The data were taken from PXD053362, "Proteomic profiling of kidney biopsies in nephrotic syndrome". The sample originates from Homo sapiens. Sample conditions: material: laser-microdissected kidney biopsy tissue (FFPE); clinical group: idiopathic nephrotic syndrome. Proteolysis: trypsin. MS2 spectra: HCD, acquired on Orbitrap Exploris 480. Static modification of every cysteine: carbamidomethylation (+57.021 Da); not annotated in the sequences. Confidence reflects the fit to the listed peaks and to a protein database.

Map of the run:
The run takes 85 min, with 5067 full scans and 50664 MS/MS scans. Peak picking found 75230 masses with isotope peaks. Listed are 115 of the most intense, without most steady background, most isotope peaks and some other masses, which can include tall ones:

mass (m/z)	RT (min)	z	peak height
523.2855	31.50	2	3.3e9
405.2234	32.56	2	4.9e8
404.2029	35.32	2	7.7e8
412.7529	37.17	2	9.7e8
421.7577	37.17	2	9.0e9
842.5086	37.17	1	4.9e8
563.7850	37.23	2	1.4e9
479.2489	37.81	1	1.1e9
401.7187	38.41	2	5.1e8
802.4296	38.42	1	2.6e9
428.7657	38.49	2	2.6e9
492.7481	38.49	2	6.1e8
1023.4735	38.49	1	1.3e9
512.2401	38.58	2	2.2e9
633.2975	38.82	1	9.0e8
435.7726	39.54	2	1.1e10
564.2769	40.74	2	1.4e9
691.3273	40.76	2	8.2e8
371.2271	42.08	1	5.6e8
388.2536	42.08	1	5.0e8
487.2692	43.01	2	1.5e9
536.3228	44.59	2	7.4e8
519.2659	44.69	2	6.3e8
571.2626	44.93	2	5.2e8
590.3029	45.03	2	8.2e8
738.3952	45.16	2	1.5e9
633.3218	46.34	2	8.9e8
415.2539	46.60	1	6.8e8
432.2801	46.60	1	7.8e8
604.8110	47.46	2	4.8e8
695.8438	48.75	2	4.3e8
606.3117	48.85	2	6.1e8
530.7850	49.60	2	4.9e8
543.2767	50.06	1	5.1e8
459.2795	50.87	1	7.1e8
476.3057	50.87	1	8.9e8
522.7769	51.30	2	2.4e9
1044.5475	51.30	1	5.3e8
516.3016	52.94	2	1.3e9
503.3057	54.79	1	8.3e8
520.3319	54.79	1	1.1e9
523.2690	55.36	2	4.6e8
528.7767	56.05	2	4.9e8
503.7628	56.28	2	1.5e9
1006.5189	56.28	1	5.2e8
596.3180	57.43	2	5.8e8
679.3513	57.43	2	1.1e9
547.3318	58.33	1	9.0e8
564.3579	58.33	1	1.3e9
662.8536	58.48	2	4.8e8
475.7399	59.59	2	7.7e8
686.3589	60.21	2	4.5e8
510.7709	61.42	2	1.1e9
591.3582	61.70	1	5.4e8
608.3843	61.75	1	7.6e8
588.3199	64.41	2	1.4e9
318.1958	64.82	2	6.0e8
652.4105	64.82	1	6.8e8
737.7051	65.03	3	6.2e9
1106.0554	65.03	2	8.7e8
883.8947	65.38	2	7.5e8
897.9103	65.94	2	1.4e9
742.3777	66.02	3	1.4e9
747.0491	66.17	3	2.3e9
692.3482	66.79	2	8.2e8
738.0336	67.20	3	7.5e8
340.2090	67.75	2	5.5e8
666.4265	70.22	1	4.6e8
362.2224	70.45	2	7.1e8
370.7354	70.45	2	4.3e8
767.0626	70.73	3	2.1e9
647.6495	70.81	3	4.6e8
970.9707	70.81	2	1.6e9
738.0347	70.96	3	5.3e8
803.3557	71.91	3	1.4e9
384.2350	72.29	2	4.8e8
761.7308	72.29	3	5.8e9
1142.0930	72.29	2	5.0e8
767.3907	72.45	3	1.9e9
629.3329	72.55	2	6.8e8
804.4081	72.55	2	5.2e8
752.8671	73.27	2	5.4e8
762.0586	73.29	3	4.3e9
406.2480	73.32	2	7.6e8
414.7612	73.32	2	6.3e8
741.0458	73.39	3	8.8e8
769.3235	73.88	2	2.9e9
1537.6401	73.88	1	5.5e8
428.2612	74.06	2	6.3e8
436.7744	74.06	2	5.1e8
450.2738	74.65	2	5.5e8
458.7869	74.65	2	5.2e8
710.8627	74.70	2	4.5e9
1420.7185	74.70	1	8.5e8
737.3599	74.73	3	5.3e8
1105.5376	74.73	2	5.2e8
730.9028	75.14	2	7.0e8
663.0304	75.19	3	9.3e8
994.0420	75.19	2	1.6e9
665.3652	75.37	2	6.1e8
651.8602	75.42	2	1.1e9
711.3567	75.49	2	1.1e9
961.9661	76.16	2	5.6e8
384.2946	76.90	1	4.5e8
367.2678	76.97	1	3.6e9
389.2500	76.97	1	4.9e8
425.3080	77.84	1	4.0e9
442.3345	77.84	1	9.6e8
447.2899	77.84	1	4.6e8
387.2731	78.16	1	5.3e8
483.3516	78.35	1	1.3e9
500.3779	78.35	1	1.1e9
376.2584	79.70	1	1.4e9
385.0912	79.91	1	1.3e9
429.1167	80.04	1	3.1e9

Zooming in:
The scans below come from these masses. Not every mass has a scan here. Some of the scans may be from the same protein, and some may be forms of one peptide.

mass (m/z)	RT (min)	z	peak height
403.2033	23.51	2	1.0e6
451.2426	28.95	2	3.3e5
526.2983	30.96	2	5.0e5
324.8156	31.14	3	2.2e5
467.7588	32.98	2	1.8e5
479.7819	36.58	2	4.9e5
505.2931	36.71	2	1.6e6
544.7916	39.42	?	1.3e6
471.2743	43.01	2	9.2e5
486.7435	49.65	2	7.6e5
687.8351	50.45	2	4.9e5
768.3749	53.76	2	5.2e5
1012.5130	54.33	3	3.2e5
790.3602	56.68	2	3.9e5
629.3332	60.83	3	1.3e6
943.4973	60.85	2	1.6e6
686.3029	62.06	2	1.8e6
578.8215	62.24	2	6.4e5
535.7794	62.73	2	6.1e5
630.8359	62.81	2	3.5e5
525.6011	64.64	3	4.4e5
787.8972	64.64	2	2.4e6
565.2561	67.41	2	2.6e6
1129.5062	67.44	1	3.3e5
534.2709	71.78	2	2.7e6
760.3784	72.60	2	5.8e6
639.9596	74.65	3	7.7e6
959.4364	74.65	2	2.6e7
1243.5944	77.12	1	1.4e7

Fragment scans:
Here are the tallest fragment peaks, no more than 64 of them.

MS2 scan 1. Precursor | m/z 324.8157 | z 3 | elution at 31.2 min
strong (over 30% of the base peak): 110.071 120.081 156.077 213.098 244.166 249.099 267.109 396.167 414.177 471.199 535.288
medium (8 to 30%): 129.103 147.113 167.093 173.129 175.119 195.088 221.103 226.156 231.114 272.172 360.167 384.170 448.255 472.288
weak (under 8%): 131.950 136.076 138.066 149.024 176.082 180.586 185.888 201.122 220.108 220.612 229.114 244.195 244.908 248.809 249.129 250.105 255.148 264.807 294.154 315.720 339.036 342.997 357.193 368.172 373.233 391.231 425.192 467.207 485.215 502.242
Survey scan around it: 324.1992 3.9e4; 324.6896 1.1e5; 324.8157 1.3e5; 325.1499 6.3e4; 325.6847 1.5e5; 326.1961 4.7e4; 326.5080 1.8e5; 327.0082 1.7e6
Ions assigned: y1 +H (156.077), y2 +G (213.098), y3 +F (360.167), y3++ (180.586), b2 +EH (267.109), b3 +F (414.177), b4 +A (485.215), y1-H2O (138.066), y2-H2O (195.088), y4-NH3 (471.199), b2-H2O (249.099), b3-H2O (396.167), b4-H2O (467.207), immonium H (110.071), immonium F (120.081)
Top hit: EHFAQFGH
Assignment confidence: 0.99
From: SRA stem-loop-interacting RNA-binding protein, mitochondrial (SLIRP, Q9GZT3)

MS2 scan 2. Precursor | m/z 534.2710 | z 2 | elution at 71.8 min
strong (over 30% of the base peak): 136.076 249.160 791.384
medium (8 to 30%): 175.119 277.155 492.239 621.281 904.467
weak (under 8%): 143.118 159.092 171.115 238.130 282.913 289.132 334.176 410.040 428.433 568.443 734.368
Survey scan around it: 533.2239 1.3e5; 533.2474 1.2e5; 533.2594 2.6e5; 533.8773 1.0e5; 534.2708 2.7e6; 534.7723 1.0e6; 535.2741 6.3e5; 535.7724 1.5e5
Ions assigned: y1 +R (175.119), y3 +WM (492.239), y4 +E (621.281), y5 +I (734.368), y6 +G (791.384), y7 +L (904.467), b2 +YL (277.155), b3 +G (334.176), y2-NH3 (289.132), a2 (249.160), immonium Y (136.076), immonium W (159.092)
Top hit: YLGIEWMR
Assignment confidence: 0.99
From: Glycine amidinotransferase, mitochondrial (GATM, P50440)

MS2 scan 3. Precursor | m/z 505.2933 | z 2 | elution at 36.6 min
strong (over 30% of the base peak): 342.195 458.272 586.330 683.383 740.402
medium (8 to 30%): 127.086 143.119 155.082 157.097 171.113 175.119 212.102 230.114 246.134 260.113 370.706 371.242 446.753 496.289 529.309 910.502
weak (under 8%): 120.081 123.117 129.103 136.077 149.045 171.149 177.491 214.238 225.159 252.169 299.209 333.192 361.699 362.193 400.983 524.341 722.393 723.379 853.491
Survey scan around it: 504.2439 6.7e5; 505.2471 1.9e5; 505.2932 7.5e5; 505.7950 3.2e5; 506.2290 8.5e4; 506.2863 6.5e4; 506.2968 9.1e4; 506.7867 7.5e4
Ions assigned: y1 +R (175.119), y3 +PV (371.242), y4 +S (458.272), y5 +A (529.309), y6 +G (586.330), y7 +P (683.383), y7++ (342.195), y8 +G (740.402), y8++ (370.706), y9 +L (853.491), y10 +G (910.502), b2 +VG (157.097), y7-H2O++ (333.192), y8-H2O (722.393), y8-NH3 (723.379), y8-H2O++ (361.699), y8-NH3++ (362.193), y10-H2O++ (446.753), b3-H2O (252.169), a2 (129.103), p-H2O++ (496.289), internal GP-CO (127.086), internal GL-CO (143.119), internal GP (155.082), internal GL (171.113), internal GPG (212.102)
Top hit: VGLGPGASPVR
Assignment confidence: 0.99
From: Protein amnionless (AMN, Q9BXJ7)

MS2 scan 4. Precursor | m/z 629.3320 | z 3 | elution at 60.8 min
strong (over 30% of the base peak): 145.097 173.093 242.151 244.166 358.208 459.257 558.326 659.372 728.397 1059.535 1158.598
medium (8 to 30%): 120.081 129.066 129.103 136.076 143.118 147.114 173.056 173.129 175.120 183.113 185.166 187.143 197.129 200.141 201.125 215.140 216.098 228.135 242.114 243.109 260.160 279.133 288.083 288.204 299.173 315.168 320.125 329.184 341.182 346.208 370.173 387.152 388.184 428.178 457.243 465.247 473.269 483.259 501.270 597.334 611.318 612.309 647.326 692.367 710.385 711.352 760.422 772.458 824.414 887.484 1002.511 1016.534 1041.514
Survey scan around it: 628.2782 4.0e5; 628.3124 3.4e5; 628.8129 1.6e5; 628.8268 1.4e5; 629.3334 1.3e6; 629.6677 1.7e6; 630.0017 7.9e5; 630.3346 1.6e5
Ions assigned: y1 +K (147.114), y2 +P (244.166), y3 +N (358.208), y4 +T (459.257), y5 +V (558.326), y6 +T (659.372), y7 +L (772.458), y8 +D (887.484), y9 +D (1002.511), y10 +G (1059.535), y11 +V (1158.598), b2 +TA (173.093), b5 +SAG (388.184), b6 +I (501.270), b8 +QV (728.397), y1-H2O (129.103), y3-NH3 (341.182), y10-H2O (1041.514), b3-H2O (242.114), b5-H2O (370.173), b6-H2O (483.259), b7-H2O (611.318), b8-H2O (710.385), a2 (145.097), a6 (473.269), internal AG (129.066), internal GD (173.056), internal TV-CO (173.129), internal TV-H2O (183.113), internal LT-CO (187.143), internal LT-H2O (197.129), internal QV-CO (200.141), internal TV (201.125), internal LT (215.140), internal TN (216.098), internal QV (228.135), internal IQ (242.151), internal GDD (288.083), internal GIQ (299.173), internal VTN (315.168), internal SAGI (329.184), internal VGDD (387.152)
Top hit: TASAGIQVVGDDLTVTNPK
Assignment confidence: 0.99
From: Alpha-enolase (ENO1, P06733)

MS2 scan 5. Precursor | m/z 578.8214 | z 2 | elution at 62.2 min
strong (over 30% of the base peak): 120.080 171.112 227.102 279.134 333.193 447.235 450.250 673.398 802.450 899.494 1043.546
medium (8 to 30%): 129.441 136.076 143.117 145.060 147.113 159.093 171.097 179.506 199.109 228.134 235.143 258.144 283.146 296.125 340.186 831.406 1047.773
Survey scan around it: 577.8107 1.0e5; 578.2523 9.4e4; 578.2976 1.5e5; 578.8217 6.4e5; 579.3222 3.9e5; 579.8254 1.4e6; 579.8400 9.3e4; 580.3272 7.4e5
Ions assigned: y1 +K (147.113), y2 +W (333.193), y3 +N (447.235), y5 +LI (673.398), y6 +E (802.450), y7 +P (899.494), y7++ (450.250), y9 +GS (1043.546), b2 +LG (171.112), b3 +S (258.144), a2 (143.117), internal GS (145.060), internal PE-CO (199.109), internal PE (227.102), internal IN (228.134), internal PEL (340.186), immonium W (159.093)
Top hit: LGSPELINWK
Assignment confidence: 0.99
From: Glycine N-acyltransferase (GLYAT, Q6IB77)

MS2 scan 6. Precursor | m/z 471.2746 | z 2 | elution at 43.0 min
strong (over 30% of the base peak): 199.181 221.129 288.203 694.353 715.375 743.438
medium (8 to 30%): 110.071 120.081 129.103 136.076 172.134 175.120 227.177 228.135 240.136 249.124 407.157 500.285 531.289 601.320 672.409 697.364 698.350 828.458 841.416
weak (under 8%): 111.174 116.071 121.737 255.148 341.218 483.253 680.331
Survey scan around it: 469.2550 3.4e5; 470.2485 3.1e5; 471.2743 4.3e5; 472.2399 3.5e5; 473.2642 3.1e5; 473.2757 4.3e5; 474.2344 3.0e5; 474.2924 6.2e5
Ions assigned: y1 +R (175.120), y2 +L (288.203), y4 +PD (500.285), y6 +NT (715.375), y7 +L (828.458), b2 +IL (227.177), b3 +N (341.218), y4-NH3 (483.253), y6-H2O (697.364), y6-NH3 (698.350), a2 (199.181), internal LN (228.135)
Top hit: ILNTPDLR
Assignment confidence: 0.99
From: Aspartate aminotransferase, mitochondrial (GOT2, P00505)

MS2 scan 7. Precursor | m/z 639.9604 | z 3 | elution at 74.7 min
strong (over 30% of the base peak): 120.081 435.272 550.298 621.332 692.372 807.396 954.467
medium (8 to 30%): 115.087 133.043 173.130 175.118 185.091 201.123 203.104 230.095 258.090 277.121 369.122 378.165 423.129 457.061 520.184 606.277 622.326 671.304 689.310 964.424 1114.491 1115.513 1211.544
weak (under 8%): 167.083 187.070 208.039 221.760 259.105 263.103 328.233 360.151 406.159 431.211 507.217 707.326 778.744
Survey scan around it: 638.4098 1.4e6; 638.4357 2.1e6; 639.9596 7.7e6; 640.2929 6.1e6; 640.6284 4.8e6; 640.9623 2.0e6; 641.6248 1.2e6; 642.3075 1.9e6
Ions assigned: y1 +R (175.118), y3 +FI (435.272), y4 +D (550.298), y5 +A (621.332), y6 +A (692.372), y7 +D (807.396), y8 +F (954.467), y9 +C (1114.491), y10 +P (1211.544), y10++ (606.277), b2 +VT (201.123), b4 +TE (431.211), b6 +FE (707.326), b8 +PC (964.424), b6-H2O (689.310), a2 (173.130), internal TT-H2O (185.091), internal DA (187.070), internal TT (203.104), internal PC-CO (230.095), internal PC (258.090), internal FD (263.103), internal TEF (378.165), internal EFE (406.159), internal CFD (423.129), internal PCFD (520.184), immonium F (120.081), immonium C(cam) (133.043)
Top hit: VTTEFEPCFDAADFIR
Assignment confidence: 0.99
From: Glycine amidinotransferase, mitochondrial (GATM, P50440)

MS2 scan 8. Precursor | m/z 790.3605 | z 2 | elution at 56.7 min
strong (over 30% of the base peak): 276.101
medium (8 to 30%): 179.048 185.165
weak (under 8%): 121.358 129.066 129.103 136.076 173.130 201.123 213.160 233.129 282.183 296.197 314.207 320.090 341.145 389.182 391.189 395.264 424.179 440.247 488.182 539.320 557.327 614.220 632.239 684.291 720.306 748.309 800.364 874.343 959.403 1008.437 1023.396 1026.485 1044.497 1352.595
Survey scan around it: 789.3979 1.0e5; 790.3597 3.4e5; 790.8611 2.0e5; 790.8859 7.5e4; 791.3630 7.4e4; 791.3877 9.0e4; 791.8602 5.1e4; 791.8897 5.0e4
Ions assigned: y1 +C (179.048), y2 +P (276.101), y9 (1023.396), b2 +IV (213.160), b3 +T (314.207), b6 +VGS (557.327), b11 (1044.497), b3-H2O (296.197), b4-H2O (395.264), b6-H2O (539.320), b11-H2O (1026.485), a2 (185.165), internal AG (129.066), internal VT-CO (173.130), internal VT (201.123), internal GDM[+15.9949] (320.090), internal PAGD (341.145), internal PAGDM[+15.9949] (488.182), immonium Y (136.076)
Top hit: IVTVGSPAGDM[+15.9949]PYPC
Assignment confidence: 0.60
Competing matches: IVTVGSP[+15.9949]AGDMPYPC - 0.25
From: 11-beta-hydroxysteroid dehydrogenase type 2 (HSD11B2, P80365)

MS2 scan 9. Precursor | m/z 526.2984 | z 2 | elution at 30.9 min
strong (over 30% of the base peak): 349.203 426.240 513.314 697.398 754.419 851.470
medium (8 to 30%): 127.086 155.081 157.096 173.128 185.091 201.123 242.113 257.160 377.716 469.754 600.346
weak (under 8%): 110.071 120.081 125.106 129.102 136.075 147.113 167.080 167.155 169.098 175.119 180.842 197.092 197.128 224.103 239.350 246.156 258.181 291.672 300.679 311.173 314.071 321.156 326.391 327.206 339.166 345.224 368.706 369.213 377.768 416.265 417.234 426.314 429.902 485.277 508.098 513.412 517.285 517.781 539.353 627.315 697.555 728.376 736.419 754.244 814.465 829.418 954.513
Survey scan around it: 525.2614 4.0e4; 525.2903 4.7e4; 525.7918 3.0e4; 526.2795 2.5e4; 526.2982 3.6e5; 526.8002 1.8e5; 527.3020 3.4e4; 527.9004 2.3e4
Ions assigned: y1 +R (175.119), y2 +A (246.156), y3 +V (345.224), y4 +A (416.265), y5 +P (513.314), y5++ (257.160), y6 +S (600.346), y6++ (300.679), y7 +P (697.398), y7++ (349.203), y8 +G (754.419), y8++ (377.716), y9 +P (851.470), y9++ (426.240), y10++ +S (469.754), b2 +LS (201.123), y6-H2O++ (291.672), y8-H2O++ (368.706), y9-H2O++ (417.234), a2 (173.128), p-NH3++ (517.781), internal PG-CO (127.086), internal PG (155.081), internal SP-CO (157.096), internal SP-H2O (167.080), internal PA (169.098), internal SP (185.091), internal SPG-H2O (224.103), internal SPG (242.113), internal SPGP (339.166)
Top hit: LSPGPSPAVAR
Assignment confidence: 0.99
From: 11-beta-hydroxysteroid dehydrogenase type 2 (HSD11B2, P80365)

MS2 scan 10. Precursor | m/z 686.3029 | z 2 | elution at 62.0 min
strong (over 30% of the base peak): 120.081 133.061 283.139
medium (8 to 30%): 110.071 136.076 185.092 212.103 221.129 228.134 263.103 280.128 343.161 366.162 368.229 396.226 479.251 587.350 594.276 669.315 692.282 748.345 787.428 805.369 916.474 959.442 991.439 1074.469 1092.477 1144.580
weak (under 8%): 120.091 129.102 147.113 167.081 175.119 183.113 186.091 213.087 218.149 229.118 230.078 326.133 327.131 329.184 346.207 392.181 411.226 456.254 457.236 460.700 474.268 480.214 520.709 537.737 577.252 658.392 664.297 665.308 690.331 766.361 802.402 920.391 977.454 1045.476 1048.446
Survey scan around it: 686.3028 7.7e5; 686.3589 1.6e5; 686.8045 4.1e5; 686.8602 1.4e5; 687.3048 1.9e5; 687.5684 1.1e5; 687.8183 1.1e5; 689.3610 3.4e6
Ions assigned: y1 +N (133.061), y2 +F (280.128), y9 (1045.476), b2 +DP (213.087), b3 +N (327.131), b6 +PMH (692.282), b7 +I (805.369), b8 +D (920.391), b8++ (460.700), b10 +AT (1092.477), y2-NH3 (263.103), b10-H2O (1074.469), b10-H2O++ (537.737), a2 (185.092), internal PN (212.103), internal ID (229.118), internal PNPMH (577.252), internal PMHIDA (665.308), immonium H (110.071), immonium F (120.081)
Top hit: DPNPMHIDATFN
Assignment confidence: 0.99
From: Glycine amidinotransferase, mitochondrial (GATM, P50440)

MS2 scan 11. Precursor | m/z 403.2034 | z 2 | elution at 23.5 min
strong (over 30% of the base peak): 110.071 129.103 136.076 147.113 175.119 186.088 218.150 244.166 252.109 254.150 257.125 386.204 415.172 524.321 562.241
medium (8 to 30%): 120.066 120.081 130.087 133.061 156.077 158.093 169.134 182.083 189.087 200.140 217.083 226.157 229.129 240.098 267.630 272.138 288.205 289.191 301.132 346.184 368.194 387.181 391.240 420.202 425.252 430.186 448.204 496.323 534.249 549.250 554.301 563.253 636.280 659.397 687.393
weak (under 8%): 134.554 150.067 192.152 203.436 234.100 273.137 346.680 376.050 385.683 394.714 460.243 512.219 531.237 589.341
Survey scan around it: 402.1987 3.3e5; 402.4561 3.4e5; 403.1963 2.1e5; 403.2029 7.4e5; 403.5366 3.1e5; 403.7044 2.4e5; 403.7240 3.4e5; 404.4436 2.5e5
Ions assigned: y1 +K (147.113), y2 +P (244.166), y3 +F (391.240), y4 +Y (554.301), y5++ +H (346.184), b3 +GGH (252.109), b4 +Y (415.172), b5 +F (562.241), y1-H2O (129.103), y1-NH3 (130.087), y2-H2O (226.157), b3-H2O (234.100), a4 (387.181), a5 (534.249), internal HY-CO (273.137), internal HY (301.132), immonium H (110.071), immonium F (120.081), immonium Y (136.076)
Top hit: GGHYFPK
Assignment confidence: 0.98
From: Glycine amidinotransferase, mitochondrial (GATM, P50440)

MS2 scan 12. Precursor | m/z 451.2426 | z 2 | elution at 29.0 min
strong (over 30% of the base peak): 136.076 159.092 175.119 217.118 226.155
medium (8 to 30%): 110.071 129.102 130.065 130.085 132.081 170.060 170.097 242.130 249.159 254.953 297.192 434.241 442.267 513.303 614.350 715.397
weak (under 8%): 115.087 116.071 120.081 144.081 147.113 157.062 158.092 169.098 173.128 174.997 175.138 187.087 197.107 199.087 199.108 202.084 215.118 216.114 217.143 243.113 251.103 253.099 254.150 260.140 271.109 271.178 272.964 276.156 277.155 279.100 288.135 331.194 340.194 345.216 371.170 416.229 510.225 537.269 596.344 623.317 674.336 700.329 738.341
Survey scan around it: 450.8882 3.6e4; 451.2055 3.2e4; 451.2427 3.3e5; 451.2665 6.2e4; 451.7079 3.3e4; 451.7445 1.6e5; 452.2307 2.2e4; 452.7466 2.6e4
Ions assigned: y2 +PT (217.118), y3 +K (345.216), y4 +P (442.267), y5 +A (513.303), y6 +T (614.350), y7 +T (715.397), b2 +WT (288.135), y2-H2O (199.108), y6-H2O (596.344), b3-H2O (371.170), a2 (260.140), internal APK (297.192), immonium W (159.092)
Top hit: WTTAPKPT
Assignment confidence: 0.99
From: Glycine amidinotransferase, mitochondrial (GATM, P50440)

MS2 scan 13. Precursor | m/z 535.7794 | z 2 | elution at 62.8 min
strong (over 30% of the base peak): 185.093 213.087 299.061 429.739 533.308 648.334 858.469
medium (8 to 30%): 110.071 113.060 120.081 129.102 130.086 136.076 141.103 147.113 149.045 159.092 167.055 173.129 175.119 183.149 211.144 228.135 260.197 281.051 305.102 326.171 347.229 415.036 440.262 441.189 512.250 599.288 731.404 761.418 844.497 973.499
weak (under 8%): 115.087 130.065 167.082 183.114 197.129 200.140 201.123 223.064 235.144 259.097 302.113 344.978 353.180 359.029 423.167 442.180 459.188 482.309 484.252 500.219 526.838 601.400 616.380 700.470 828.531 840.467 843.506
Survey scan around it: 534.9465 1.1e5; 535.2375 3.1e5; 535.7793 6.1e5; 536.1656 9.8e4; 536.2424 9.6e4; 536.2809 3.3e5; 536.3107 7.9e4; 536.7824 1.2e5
Ions assigned: y1 +K (147.113), y2 +L (260.197), y3 +S (347.229), y4 +W (533.308), y5 +D (648.334), y6 +I (761.418), y7 +P (858.469), y7++ (429.739), y8 +D (973.499), b2 +PD (213.087), y1-H2O (129.102), y1-NH3 (130.086), y7-H2O (840.467), a2 (185.093), internal SL-CO (173.129), internal SL-H2O (183.114), internal PI-CO (183.149), internal SL (201.123), internal PI (211.144), internal DW (302.113), internal DPI (326.171), internal PIDW (512.250), immonium W (159.092)
Top hit: PDPIDWSLK
Assignment confidence: 0.99
From: Glycine amidinotransferase, mitochondrial (GATM, P50440)

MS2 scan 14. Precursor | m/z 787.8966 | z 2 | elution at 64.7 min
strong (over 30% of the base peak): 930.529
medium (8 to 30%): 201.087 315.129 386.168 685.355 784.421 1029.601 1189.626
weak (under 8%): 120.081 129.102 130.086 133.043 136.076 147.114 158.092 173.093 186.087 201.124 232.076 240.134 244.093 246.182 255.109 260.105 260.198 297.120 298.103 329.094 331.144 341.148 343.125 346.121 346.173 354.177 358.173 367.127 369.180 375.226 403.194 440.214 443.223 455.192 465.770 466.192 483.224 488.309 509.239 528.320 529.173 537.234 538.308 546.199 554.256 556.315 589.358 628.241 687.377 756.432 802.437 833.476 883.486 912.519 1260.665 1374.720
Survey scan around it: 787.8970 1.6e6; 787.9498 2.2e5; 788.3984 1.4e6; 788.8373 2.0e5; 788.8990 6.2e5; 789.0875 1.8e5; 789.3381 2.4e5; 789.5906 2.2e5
Ions assigned: y1 +K (147.114), y2 +V (246.182), y3 +E (375.226), y4 +I (488.309), y5 +T (589.358), y7 +PF (833.476), y8 +P (930.529), y8++ (465.770), y9 +V (1029.601), y10 +C (1189.626), y11 +A (1260.665), y12 +N (1374.720), b2 +AE (201.087), b3 +N (315.129), b4 +A (386.168), b5 +C (546.199), y1-H2O (129.102), y1-NH3 (130.086), y8-H2O (912.519), b3-H2O (297.120), b3-NH3 (298.103), b5-NH3 (529.173), b6-NH3 (628.241), a2 (173.093), a4 (358.173), internal NA-CO (158.092), internal NA (186.087), internal AC (232.076), internal EN (244.093), internal CV (260.105), internal ACV (331.144), internal NAC (346.121), internal PPFTI (556.315), internal PPFTIE (685.355), internal PFTIEV (687.377), immonium F (120.081), immonium C(cam) (133.043)
Top hit: AENACVPPFTIEVK
Assignment confidence: 0.99
From: Glycine amidinotransferase, mitochondrial (GATM, P50440)

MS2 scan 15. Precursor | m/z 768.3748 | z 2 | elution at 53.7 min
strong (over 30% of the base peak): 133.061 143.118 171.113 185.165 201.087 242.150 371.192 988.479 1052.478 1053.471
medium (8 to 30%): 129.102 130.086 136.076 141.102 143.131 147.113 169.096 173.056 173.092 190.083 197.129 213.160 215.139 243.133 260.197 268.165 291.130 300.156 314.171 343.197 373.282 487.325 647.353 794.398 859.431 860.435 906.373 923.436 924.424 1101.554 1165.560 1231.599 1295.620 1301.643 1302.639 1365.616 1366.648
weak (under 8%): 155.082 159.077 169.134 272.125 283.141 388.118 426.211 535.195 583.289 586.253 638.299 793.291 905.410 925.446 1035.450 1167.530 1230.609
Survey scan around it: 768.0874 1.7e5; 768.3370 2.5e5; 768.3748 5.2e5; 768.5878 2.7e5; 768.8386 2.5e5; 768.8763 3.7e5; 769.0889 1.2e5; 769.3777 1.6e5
Ions assigned: y1 +K (147.113), y2 +L (260.197), y3 +I (373.282), y4 +N (487.325), y5 +C (647.353), y6 +M[+15.9949] (794.398), y7 +E (923.436), y8 +E (1052.478), y9 +I (1165.560), y9++ (583.289), b2 +AV (171.113), b3 +A (242.150), b4 +E (371.192), y1-H2O (129.102), y1-NH3 (130.086), y7-CH4SO (859.431), y7-H2O (905.410), y8-CH4SO (988.479), y8-NH3 (1035.450), y9-CH4SO (1101.554), y10-CH4SO (1230.609), y11-CH4SO (1301.643), a2 (143.118), a4 (343.197), internal AE-CO (173.092), internal AE (201.087), internal EI-CO (215.139), internal EI (243.133), internal VAE (300.156), internal AEI (314.171), y11-CH4SO M+1 (1302.639)
Top hit: AVAEIEEM[+15.9949]CNILK
Assignment confidence: 0.99
From: Glycine amidinotransferase, mitochondrial (GATM, P50440)

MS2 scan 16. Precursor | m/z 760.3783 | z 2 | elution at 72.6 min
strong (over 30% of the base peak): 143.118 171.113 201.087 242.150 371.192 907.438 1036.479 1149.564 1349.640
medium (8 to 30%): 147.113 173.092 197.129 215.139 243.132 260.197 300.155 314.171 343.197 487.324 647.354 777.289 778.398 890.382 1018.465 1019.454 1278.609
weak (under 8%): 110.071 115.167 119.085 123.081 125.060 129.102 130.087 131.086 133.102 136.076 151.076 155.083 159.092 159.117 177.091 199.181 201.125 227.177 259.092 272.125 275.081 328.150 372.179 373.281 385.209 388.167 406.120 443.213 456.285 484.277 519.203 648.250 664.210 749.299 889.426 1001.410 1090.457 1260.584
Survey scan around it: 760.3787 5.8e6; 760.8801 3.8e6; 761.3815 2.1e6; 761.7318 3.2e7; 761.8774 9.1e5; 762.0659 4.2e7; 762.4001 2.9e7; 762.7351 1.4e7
Compared with scan 15, the neutral mass is about 15.99 Da lighter. The peaks in common include scan 15's b2, b3, b4, y1, y2, y3, y4 and y5. Moved by the same mass: scan 15's y6 to 778.398, y7 to 907.438, y8 to 1036.479, y9 to 1149.564.
Ions assigned: y1 +K (147.113), y2 +L (260.197), y3 +I (373.281), y4 +N (487.324), y5 +C (647.354), y6 +M (778.398), y7 +E (907.438), y8 +E (1036.479), y9 +I (1149.564), y10 +E (1278.609), y11 +A (1349.640), b2 +AV (171.113), b3 +A (242.150), b4 +E (371.192), b5 +I (484.277), y1-H2O (129.102), y1-NH3 (130.087), y7-H2O (889.426), y8-H2O (1018.465), y8-NH3 (1019.454), a2 (143.118), a4 (343.197), a5 (456.285), internal AE-CO (173.092), internal IL-CO (199.181), internal AE (201.087), internal EI-CO (215.139), internal IL (227.177), internal EI (243.132), internal EE (259.092), internal CN (275.081), internal VAE (300.155), internal AEI (314.171), internal EIE (372.179), internal CNI (388.167), internal MCN (406.120), internal AEIE (443.213), internal MCNI (519.203)
Top hit: AVAEIEEMCNILK
Assignment confidence: 0.99
From: Glycine amidinotransferase, mitochondrial (GATM, P50440)

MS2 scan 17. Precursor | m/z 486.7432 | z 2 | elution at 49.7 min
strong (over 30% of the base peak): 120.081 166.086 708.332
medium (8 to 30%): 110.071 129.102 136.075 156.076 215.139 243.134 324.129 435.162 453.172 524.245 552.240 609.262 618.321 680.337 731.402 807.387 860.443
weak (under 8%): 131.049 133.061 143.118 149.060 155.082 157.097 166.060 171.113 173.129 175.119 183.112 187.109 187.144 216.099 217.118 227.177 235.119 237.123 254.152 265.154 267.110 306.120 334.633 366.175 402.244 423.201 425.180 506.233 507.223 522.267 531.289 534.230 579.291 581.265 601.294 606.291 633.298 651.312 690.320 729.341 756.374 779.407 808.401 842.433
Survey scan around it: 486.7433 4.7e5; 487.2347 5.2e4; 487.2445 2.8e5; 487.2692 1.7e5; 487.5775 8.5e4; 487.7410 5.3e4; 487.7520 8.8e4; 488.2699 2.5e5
Ions assigned: y1 +F (166.086), y2 +V (265.154), b3 +EGH (324.129), b4 +E (453.172), b5 +V (552.240), b6 +V (651.312), b7 +G (708.332), b3-H2O (306.120), b4-H2O (435.162), b5-H2O (534.230), b6-H2O (633.298), b7-H2O (690.320), a4 (425.180), a5 (524.245), a7 (680.337), internal VG-CO (129.102), internal VG (157.097), internal HE (267.110), internal HEV (366.175), internal GHEV (423.201), immonium H (110.071), immonium F (120.081)
Top hit: EGHEVVGVF
Assignment confidence: 0.99
From: Cytosolic 10-formyltetrahydrofolate dehydrogenase (ALDH1L1, O75891)

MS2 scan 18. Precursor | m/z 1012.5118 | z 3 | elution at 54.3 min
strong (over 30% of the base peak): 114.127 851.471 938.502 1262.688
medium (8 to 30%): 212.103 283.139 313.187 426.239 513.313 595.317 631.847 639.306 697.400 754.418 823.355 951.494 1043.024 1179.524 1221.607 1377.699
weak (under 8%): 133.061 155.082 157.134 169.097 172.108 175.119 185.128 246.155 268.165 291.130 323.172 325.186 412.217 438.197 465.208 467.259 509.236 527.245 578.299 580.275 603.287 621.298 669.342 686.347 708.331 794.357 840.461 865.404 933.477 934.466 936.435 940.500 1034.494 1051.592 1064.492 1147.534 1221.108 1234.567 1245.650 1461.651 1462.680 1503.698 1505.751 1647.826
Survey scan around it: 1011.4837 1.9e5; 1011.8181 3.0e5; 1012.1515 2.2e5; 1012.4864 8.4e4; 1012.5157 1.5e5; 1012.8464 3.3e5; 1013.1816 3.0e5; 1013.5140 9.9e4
Relative to scan 9, the neutral mass is about 1983.93 Da heavier. The peaks in common include scan 9's y1, y2, y5, y7, y8, y9 and y9++.
Ions assigned: y1 +R (175.119), y2 +A (246.155), y5 +PAV (513.313), y7 +PS (697.400), y8 +G (754.418), y9 +P (851.471), y9++ (426.239), y10 +S (938.502), y11 +L (1051.592), y13 +PN (1262.688), y13++ (631.847), y14 +D (1377.699), y15 +Q (1505.751), y17 +AA (1647.826), y21++ (1043.024), y25++ (1221.108), b2 +AL (185.128), b3 +Q (313.187), b5 +PG (467.259), b6 +Q (595.317), b10 (951.494), y13-NH3 (1245.650), y21-NH3++ (1034.494), b6-NH3 (578.299), b10-H2O (933.477), b10-NH3 (934.466), a2 (157.134), internal PG (155.082), internal PA (169.097), internal PN (212.103), internal PAV (268.165), internal QPG (283.139), internal PPQ (323.172), internal PNL (325.186), internal PNLS (412.217), internal PPQD (438.197), internal PPQDA (509.236), internal PPQDAA (580.275), y25++ M+1 (1221.607)
Top hit: ALQPGQPGTTPPQDAAQDPNLSPGPSPAVAR
Assignment confidence: 0.99
From: 11-beta-hydroxysteroid dehydrogenase type 2 (HSD11B2, P80365)

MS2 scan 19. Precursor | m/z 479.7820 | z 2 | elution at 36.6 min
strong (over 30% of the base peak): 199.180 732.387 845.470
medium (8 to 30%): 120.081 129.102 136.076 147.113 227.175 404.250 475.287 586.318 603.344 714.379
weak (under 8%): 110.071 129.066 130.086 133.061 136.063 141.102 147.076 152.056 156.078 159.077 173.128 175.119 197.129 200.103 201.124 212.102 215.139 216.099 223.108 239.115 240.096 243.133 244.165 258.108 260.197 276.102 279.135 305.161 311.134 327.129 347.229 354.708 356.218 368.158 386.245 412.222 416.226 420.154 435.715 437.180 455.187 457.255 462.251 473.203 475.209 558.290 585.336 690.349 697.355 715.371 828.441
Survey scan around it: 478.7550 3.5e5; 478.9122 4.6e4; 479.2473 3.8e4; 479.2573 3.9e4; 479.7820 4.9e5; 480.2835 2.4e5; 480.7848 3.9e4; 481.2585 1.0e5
Ions assigned: y1 +K (147.113), y2 +L (260.197), y3 +S (347.229), y4 +G (404.250), y5 +A (475.287), y6 +Q (603.344), y7 +E (732.387), y8 +L (845.470), b2 +LL (227.175), b3 +E (356.218), y1-H2O (129.102), y1-NH3 (130.086), y6-H2O (585.336), y6-NH3 (586.318), y7-H2O (714.379), y8-NH3 (828.441), a2 (199.180), internal AG (129.066), internal SL-CO (173.128), internal QA (200.103), internal SL (201.124), internal LE-CO (215.139), internal AGS (216.099), internal EQ-H2O (240.096), internal LE (243.133), internal EQ (258.108)
Top hit: LLEQAGSLK
Assignment confidence: 0.99
From: Lambda-crystallin homolog (CRYL1, Q9Y2S2)

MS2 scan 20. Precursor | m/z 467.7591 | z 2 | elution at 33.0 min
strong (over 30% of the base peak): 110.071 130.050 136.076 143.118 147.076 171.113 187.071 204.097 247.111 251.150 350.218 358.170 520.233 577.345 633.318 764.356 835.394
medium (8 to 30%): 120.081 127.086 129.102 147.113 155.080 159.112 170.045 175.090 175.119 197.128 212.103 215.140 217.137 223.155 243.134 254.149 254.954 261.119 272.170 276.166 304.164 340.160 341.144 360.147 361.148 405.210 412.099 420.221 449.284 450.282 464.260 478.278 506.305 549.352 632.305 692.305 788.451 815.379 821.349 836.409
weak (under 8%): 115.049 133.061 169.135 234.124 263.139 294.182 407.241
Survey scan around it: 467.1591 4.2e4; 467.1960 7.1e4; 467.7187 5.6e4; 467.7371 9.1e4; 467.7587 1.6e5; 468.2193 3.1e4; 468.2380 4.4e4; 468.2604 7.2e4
Ions assigned: y1 +Q (147.076), y2 +G (204.097), y3 +G (261.119), y4 +P (358.170), b2 +LH (251.150), b3 +V (350.218), b4 +V (449.284), b5 +G (506.305), b6 +A (577.345), y1-NH3 (130.050), y2-NH3 (187.071), y4-H2O (340.160), y4-NH3 (341.144), a2 (223.155), a6 (549.352), internal PGG (212.103), immonium H (110.071)
Top hit: LHVVGAPGGQ
Assignment confidence: 0.99
From: Sulfite oxidase, mitochondrial (SUOX, P51687)

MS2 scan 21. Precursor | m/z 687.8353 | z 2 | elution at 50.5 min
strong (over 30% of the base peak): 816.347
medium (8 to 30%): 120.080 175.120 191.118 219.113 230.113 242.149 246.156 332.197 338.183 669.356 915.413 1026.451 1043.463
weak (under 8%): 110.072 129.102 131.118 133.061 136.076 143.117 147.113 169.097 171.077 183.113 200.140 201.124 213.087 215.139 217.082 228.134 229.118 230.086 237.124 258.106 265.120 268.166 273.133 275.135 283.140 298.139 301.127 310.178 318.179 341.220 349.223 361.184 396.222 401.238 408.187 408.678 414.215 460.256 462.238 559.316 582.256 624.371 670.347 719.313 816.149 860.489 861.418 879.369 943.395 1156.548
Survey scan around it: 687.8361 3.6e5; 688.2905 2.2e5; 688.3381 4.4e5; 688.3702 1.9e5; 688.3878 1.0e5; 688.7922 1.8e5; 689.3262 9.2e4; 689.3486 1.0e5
Ions assigned: y1 +R (175.120), y2 +A (246.156), y3 +D (361.184), y7 (816.347), y7++ (408.678), y8 +V (915.413), y9 +Q (1043.463), y10 +I (1156.548), b2 +AF (219.113), b3 +I (332.197), b4 +Q (460.256), b5 +V (559.316), y9-NH3 (1026.451), a2 (191.118), internal QV-CO (200.140), internal QV (228.134), internal IQ (242.149), internal IQV (341.220), immonium F (120.080)
Top hit: AFIQVPQDDDAR
Assignment confidence: 0.99
From: Staphylococcal nuclease domain-containing protein 1 (SND1, Q7KZF4)

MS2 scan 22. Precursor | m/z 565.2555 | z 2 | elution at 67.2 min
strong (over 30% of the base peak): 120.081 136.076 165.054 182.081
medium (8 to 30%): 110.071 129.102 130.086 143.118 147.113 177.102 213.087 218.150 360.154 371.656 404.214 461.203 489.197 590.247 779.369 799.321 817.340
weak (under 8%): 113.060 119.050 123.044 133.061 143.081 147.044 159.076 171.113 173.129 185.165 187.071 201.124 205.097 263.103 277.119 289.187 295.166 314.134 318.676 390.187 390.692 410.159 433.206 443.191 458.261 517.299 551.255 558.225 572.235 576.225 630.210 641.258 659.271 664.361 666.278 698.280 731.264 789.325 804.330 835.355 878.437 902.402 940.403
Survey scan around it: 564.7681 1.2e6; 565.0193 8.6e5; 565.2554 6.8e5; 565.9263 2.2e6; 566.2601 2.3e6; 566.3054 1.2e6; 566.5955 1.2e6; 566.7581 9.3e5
Ions assigned: y1 +Y (182.081), y2 +L (295.166), b3 +TPD (314.134), b4 +F (461.203), b5 +E (590.247), b8 +STG (835.355), b4-H2O (443.191), b5-H2O (572.235), b6-H2O (659.271), b8-H2O (817.340), a2 (171.113), a4 (433.206), internal TG (159.076), internal PD (213.087), internal DF (263.103), internal FE (277.119), internal PDF (360.154), internal PDFE (489.197), immonium F (120.081), immonium Y (136.076)
Top hit: TPDFESTGLY
Assignment confidence: 0.99
From: Glycine amidinotransferase, mitochondrial (GATM, P50440)

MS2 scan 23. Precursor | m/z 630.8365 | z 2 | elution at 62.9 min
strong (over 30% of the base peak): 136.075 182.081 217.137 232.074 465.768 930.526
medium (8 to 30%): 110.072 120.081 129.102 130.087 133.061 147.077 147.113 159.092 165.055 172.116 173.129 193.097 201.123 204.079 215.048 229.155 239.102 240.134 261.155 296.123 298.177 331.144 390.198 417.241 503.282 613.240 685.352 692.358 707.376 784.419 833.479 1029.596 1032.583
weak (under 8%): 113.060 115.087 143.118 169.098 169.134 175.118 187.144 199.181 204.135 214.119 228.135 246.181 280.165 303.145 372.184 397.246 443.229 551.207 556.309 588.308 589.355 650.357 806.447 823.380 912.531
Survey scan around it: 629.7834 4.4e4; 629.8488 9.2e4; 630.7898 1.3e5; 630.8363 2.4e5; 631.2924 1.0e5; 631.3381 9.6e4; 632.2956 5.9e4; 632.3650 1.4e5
Against scan 14, this peptide measures about 314.12 Da lighter. The peaks in common include scan 14's y1, y2, y5, y7, y8, y8++ and y9. Shifted by that mass: scan 14's b5 to 232.074 (b2 here).
Ions assigned: y1 +K (147.113), y2 +V (246.181), y5 +TIE (589.355), y7 +PF (833.479), y7++ (417.241), y8 +P (930.526), y8++ (465.768), y9 +V (1029.596), b2 +AC (232.074), b3 +V (331.144), y1-H2O (129.102), y1-NH3 (130.087), y2-NH3 (229.155), a2 (204.079), a3 (303.145), internal PPFT (443.229), internal PPFTI (556.309), internal PPFTIE (685.352), immonium F (120.081)
Top hit: ACVPPFTIEVK
Assignment confidence: 0.99
From: Glycine amidinotransferase, mitochondrial (GATM, P50440)

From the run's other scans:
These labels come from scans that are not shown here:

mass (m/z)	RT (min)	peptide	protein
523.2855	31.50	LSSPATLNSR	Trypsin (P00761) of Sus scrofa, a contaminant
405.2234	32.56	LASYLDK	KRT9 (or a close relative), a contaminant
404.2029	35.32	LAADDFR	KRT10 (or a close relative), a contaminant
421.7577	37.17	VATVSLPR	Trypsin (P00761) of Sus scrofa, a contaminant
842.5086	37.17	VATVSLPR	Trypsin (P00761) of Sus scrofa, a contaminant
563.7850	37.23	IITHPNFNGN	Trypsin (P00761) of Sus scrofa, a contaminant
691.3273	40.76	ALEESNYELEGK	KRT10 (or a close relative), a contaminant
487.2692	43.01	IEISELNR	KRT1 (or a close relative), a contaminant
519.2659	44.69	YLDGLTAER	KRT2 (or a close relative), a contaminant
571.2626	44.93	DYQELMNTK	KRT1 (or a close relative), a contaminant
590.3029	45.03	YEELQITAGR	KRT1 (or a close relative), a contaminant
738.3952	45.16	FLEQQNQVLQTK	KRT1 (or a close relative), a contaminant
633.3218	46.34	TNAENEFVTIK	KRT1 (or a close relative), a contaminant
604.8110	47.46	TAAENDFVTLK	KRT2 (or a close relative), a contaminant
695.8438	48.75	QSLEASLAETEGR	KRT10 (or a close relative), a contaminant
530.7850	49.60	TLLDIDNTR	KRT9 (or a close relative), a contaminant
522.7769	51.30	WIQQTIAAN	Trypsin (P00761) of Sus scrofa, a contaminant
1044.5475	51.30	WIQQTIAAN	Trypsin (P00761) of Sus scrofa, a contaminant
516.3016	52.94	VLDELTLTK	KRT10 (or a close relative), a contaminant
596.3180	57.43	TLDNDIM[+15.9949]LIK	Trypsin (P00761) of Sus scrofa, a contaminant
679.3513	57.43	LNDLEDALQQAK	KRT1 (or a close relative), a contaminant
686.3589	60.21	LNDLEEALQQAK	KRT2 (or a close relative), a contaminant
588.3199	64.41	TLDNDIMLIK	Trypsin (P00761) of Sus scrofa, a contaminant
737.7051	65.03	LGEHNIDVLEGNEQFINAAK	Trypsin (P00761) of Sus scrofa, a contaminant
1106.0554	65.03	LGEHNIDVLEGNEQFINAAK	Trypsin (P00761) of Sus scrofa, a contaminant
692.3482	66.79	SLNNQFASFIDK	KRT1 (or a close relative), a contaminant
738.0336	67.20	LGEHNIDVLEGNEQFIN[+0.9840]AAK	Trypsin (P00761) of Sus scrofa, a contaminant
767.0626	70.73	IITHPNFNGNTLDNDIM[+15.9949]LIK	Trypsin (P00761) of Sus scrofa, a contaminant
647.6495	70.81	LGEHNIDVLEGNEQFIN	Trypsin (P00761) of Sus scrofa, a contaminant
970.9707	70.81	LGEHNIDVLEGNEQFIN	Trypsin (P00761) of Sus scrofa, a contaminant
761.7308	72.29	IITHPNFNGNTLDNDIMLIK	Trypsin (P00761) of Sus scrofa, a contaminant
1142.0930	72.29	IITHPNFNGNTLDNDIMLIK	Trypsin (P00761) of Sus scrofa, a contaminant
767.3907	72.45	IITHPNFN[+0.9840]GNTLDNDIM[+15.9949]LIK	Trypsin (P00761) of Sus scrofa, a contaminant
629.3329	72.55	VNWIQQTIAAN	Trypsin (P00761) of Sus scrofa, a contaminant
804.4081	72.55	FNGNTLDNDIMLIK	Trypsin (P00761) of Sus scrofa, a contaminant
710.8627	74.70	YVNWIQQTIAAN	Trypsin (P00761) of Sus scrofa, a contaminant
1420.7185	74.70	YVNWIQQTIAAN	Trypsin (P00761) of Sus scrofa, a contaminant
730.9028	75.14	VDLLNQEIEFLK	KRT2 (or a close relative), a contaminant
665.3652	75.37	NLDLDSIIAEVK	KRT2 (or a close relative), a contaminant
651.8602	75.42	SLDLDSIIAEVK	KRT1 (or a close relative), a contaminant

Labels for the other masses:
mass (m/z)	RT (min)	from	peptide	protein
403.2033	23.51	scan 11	GGHYFPK	GATM
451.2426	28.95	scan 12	WTTAPKPT	GATM
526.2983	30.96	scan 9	LSPGPSPAVAR	HSD11B2
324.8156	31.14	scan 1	EHFAQFGH	SLIRP
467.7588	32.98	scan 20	LHVVGAPGGQ	SUOX
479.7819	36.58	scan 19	LLEQAGSLK	CRYL1
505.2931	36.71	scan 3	VGLGPGASPVR	AMN
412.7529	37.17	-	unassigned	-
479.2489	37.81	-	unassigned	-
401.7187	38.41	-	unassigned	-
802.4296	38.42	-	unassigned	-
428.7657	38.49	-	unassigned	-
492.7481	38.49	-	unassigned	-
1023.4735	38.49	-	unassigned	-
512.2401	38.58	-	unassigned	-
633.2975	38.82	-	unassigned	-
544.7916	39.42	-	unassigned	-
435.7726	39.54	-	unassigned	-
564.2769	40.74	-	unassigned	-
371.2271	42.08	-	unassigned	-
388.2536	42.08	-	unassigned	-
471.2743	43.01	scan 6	ILNTPDLR	GOT2
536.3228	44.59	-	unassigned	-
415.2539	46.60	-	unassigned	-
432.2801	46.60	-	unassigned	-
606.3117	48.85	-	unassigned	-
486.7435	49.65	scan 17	EGHEVVGVF	ALDH1L1
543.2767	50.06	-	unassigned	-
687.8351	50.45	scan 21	AFIQVPQDDDAR	SND1
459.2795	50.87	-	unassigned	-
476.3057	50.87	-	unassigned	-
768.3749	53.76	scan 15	AVAEIEEM[+15.9949]CNILK	GATM
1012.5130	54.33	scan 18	ALQPGQPGTTPPQDAAQDPNLSPGPSPAVAR	HSD11B2
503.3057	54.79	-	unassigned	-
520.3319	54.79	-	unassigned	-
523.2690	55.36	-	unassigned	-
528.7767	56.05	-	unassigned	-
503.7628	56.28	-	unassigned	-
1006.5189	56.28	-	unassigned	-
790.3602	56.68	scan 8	IVTVGSPAGDM[+15.9949]PYPC (site uncertain)	HSD11B2
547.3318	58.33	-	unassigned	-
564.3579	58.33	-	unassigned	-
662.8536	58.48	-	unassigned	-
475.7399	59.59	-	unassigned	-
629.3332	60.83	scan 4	TASAGIQVVGDDLTVTNPK	ENO1
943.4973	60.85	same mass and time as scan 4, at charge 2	TASAGIQVVGDDLTVTNPK	ENO1
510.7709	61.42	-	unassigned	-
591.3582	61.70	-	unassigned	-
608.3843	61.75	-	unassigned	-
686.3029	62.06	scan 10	DPNPMHIDATFN	GATM
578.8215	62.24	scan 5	LGSPELINWK	GLYAT
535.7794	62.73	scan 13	PDPIDWSLK	GATM
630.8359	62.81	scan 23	ACVPPFTIEVK	GATM
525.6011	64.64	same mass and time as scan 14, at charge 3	AENACVPPFTIEVK	GATM
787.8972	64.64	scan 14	AENACVPPFTIEVK	GATM
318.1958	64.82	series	likely an ethoxylated polymer, in a series with steps of C2H4O	-
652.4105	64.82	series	likely an ethoxylated polymer, in a series with steps of C2H4O	-
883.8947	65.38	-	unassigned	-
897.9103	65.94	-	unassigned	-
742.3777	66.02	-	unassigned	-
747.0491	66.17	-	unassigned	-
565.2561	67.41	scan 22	TPDFESTGLY	GATM
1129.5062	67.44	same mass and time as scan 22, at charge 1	TPDFESTGLY	GATM
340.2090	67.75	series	likely an ethoxylated polymer, in a series with steps of C2H4O	-
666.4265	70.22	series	likely an ethoxylated polymer, in a series with steps of C2H4O	-
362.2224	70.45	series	likely an ethoxylated polymer, in a series with steps of C2H4O	-
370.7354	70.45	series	likely an ethoxylated polymer, in a series with steps of C2H4O	-
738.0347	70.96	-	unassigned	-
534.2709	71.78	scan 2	YLGIEWMR	GATM
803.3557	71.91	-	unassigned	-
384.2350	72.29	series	likely an ethoxylated polymer, in a series with steps of C2H4O	-
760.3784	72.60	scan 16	AVAEIEEMCNILK	GATM
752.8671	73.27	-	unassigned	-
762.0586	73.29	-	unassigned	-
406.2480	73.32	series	likely an ethoxylated polymer, in a series with steps of C2H4O	-
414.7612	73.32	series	likely an ethoxylated polymer, in a series with steps of C2H4O	-
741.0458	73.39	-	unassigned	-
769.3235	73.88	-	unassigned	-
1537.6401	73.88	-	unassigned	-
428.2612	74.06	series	likely an ethoxylated polymer, in a series with steps of C2H4O	-
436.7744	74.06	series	likely an ethoxylated polymer, in a series with steps of C2H4O	-
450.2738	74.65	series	likely an ethoxylated polymer, in a series with steps of C2H4O	-
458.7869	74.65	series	likely an ethoxylated polymer, in a series with steps of C2H4O	-
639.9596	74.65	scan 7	VTTEFEPCFDAADFIR	GATM
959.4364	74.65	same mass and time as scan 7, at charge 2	VTTEFEPCFDAADFIR	GATM
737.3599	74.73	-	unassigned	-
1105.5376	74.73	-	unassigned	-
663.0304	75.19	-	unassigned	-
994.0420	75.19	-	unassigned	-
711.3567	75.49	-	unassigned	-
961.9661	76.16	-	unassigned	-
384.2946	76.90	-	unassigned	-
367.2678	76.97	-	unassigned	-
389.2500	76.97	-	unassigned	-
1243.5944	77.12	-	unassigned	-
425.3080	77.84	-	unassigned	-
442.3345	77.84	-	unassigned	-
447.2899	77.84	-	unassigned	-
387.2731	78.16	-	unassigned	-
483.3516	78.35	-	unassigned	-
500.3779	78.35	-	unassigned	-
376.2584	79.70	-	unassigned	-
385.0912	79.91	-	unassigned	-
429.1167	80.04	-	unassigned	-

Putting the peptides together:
- Scans 2, 7, 10, 11, 12, 13, 14, 15, 16, 22 and 23: 10 peptides of Glycine amidinotransferase, mitochondrial (GATM, P50440). These scans cover residues 83-96, 111-117, 123-135, 144-152, 155-164, 210-217, 245-260, 275-282 and 298-309 of its 423 residues.
- Scans 8, 9 and 18: 3 peptides of 11-beta-hydroxysteroid dehydrogenase type 2 (HSD11B2, P80365). These scans cover residues 214-228 and 375-405 of its 405 residues.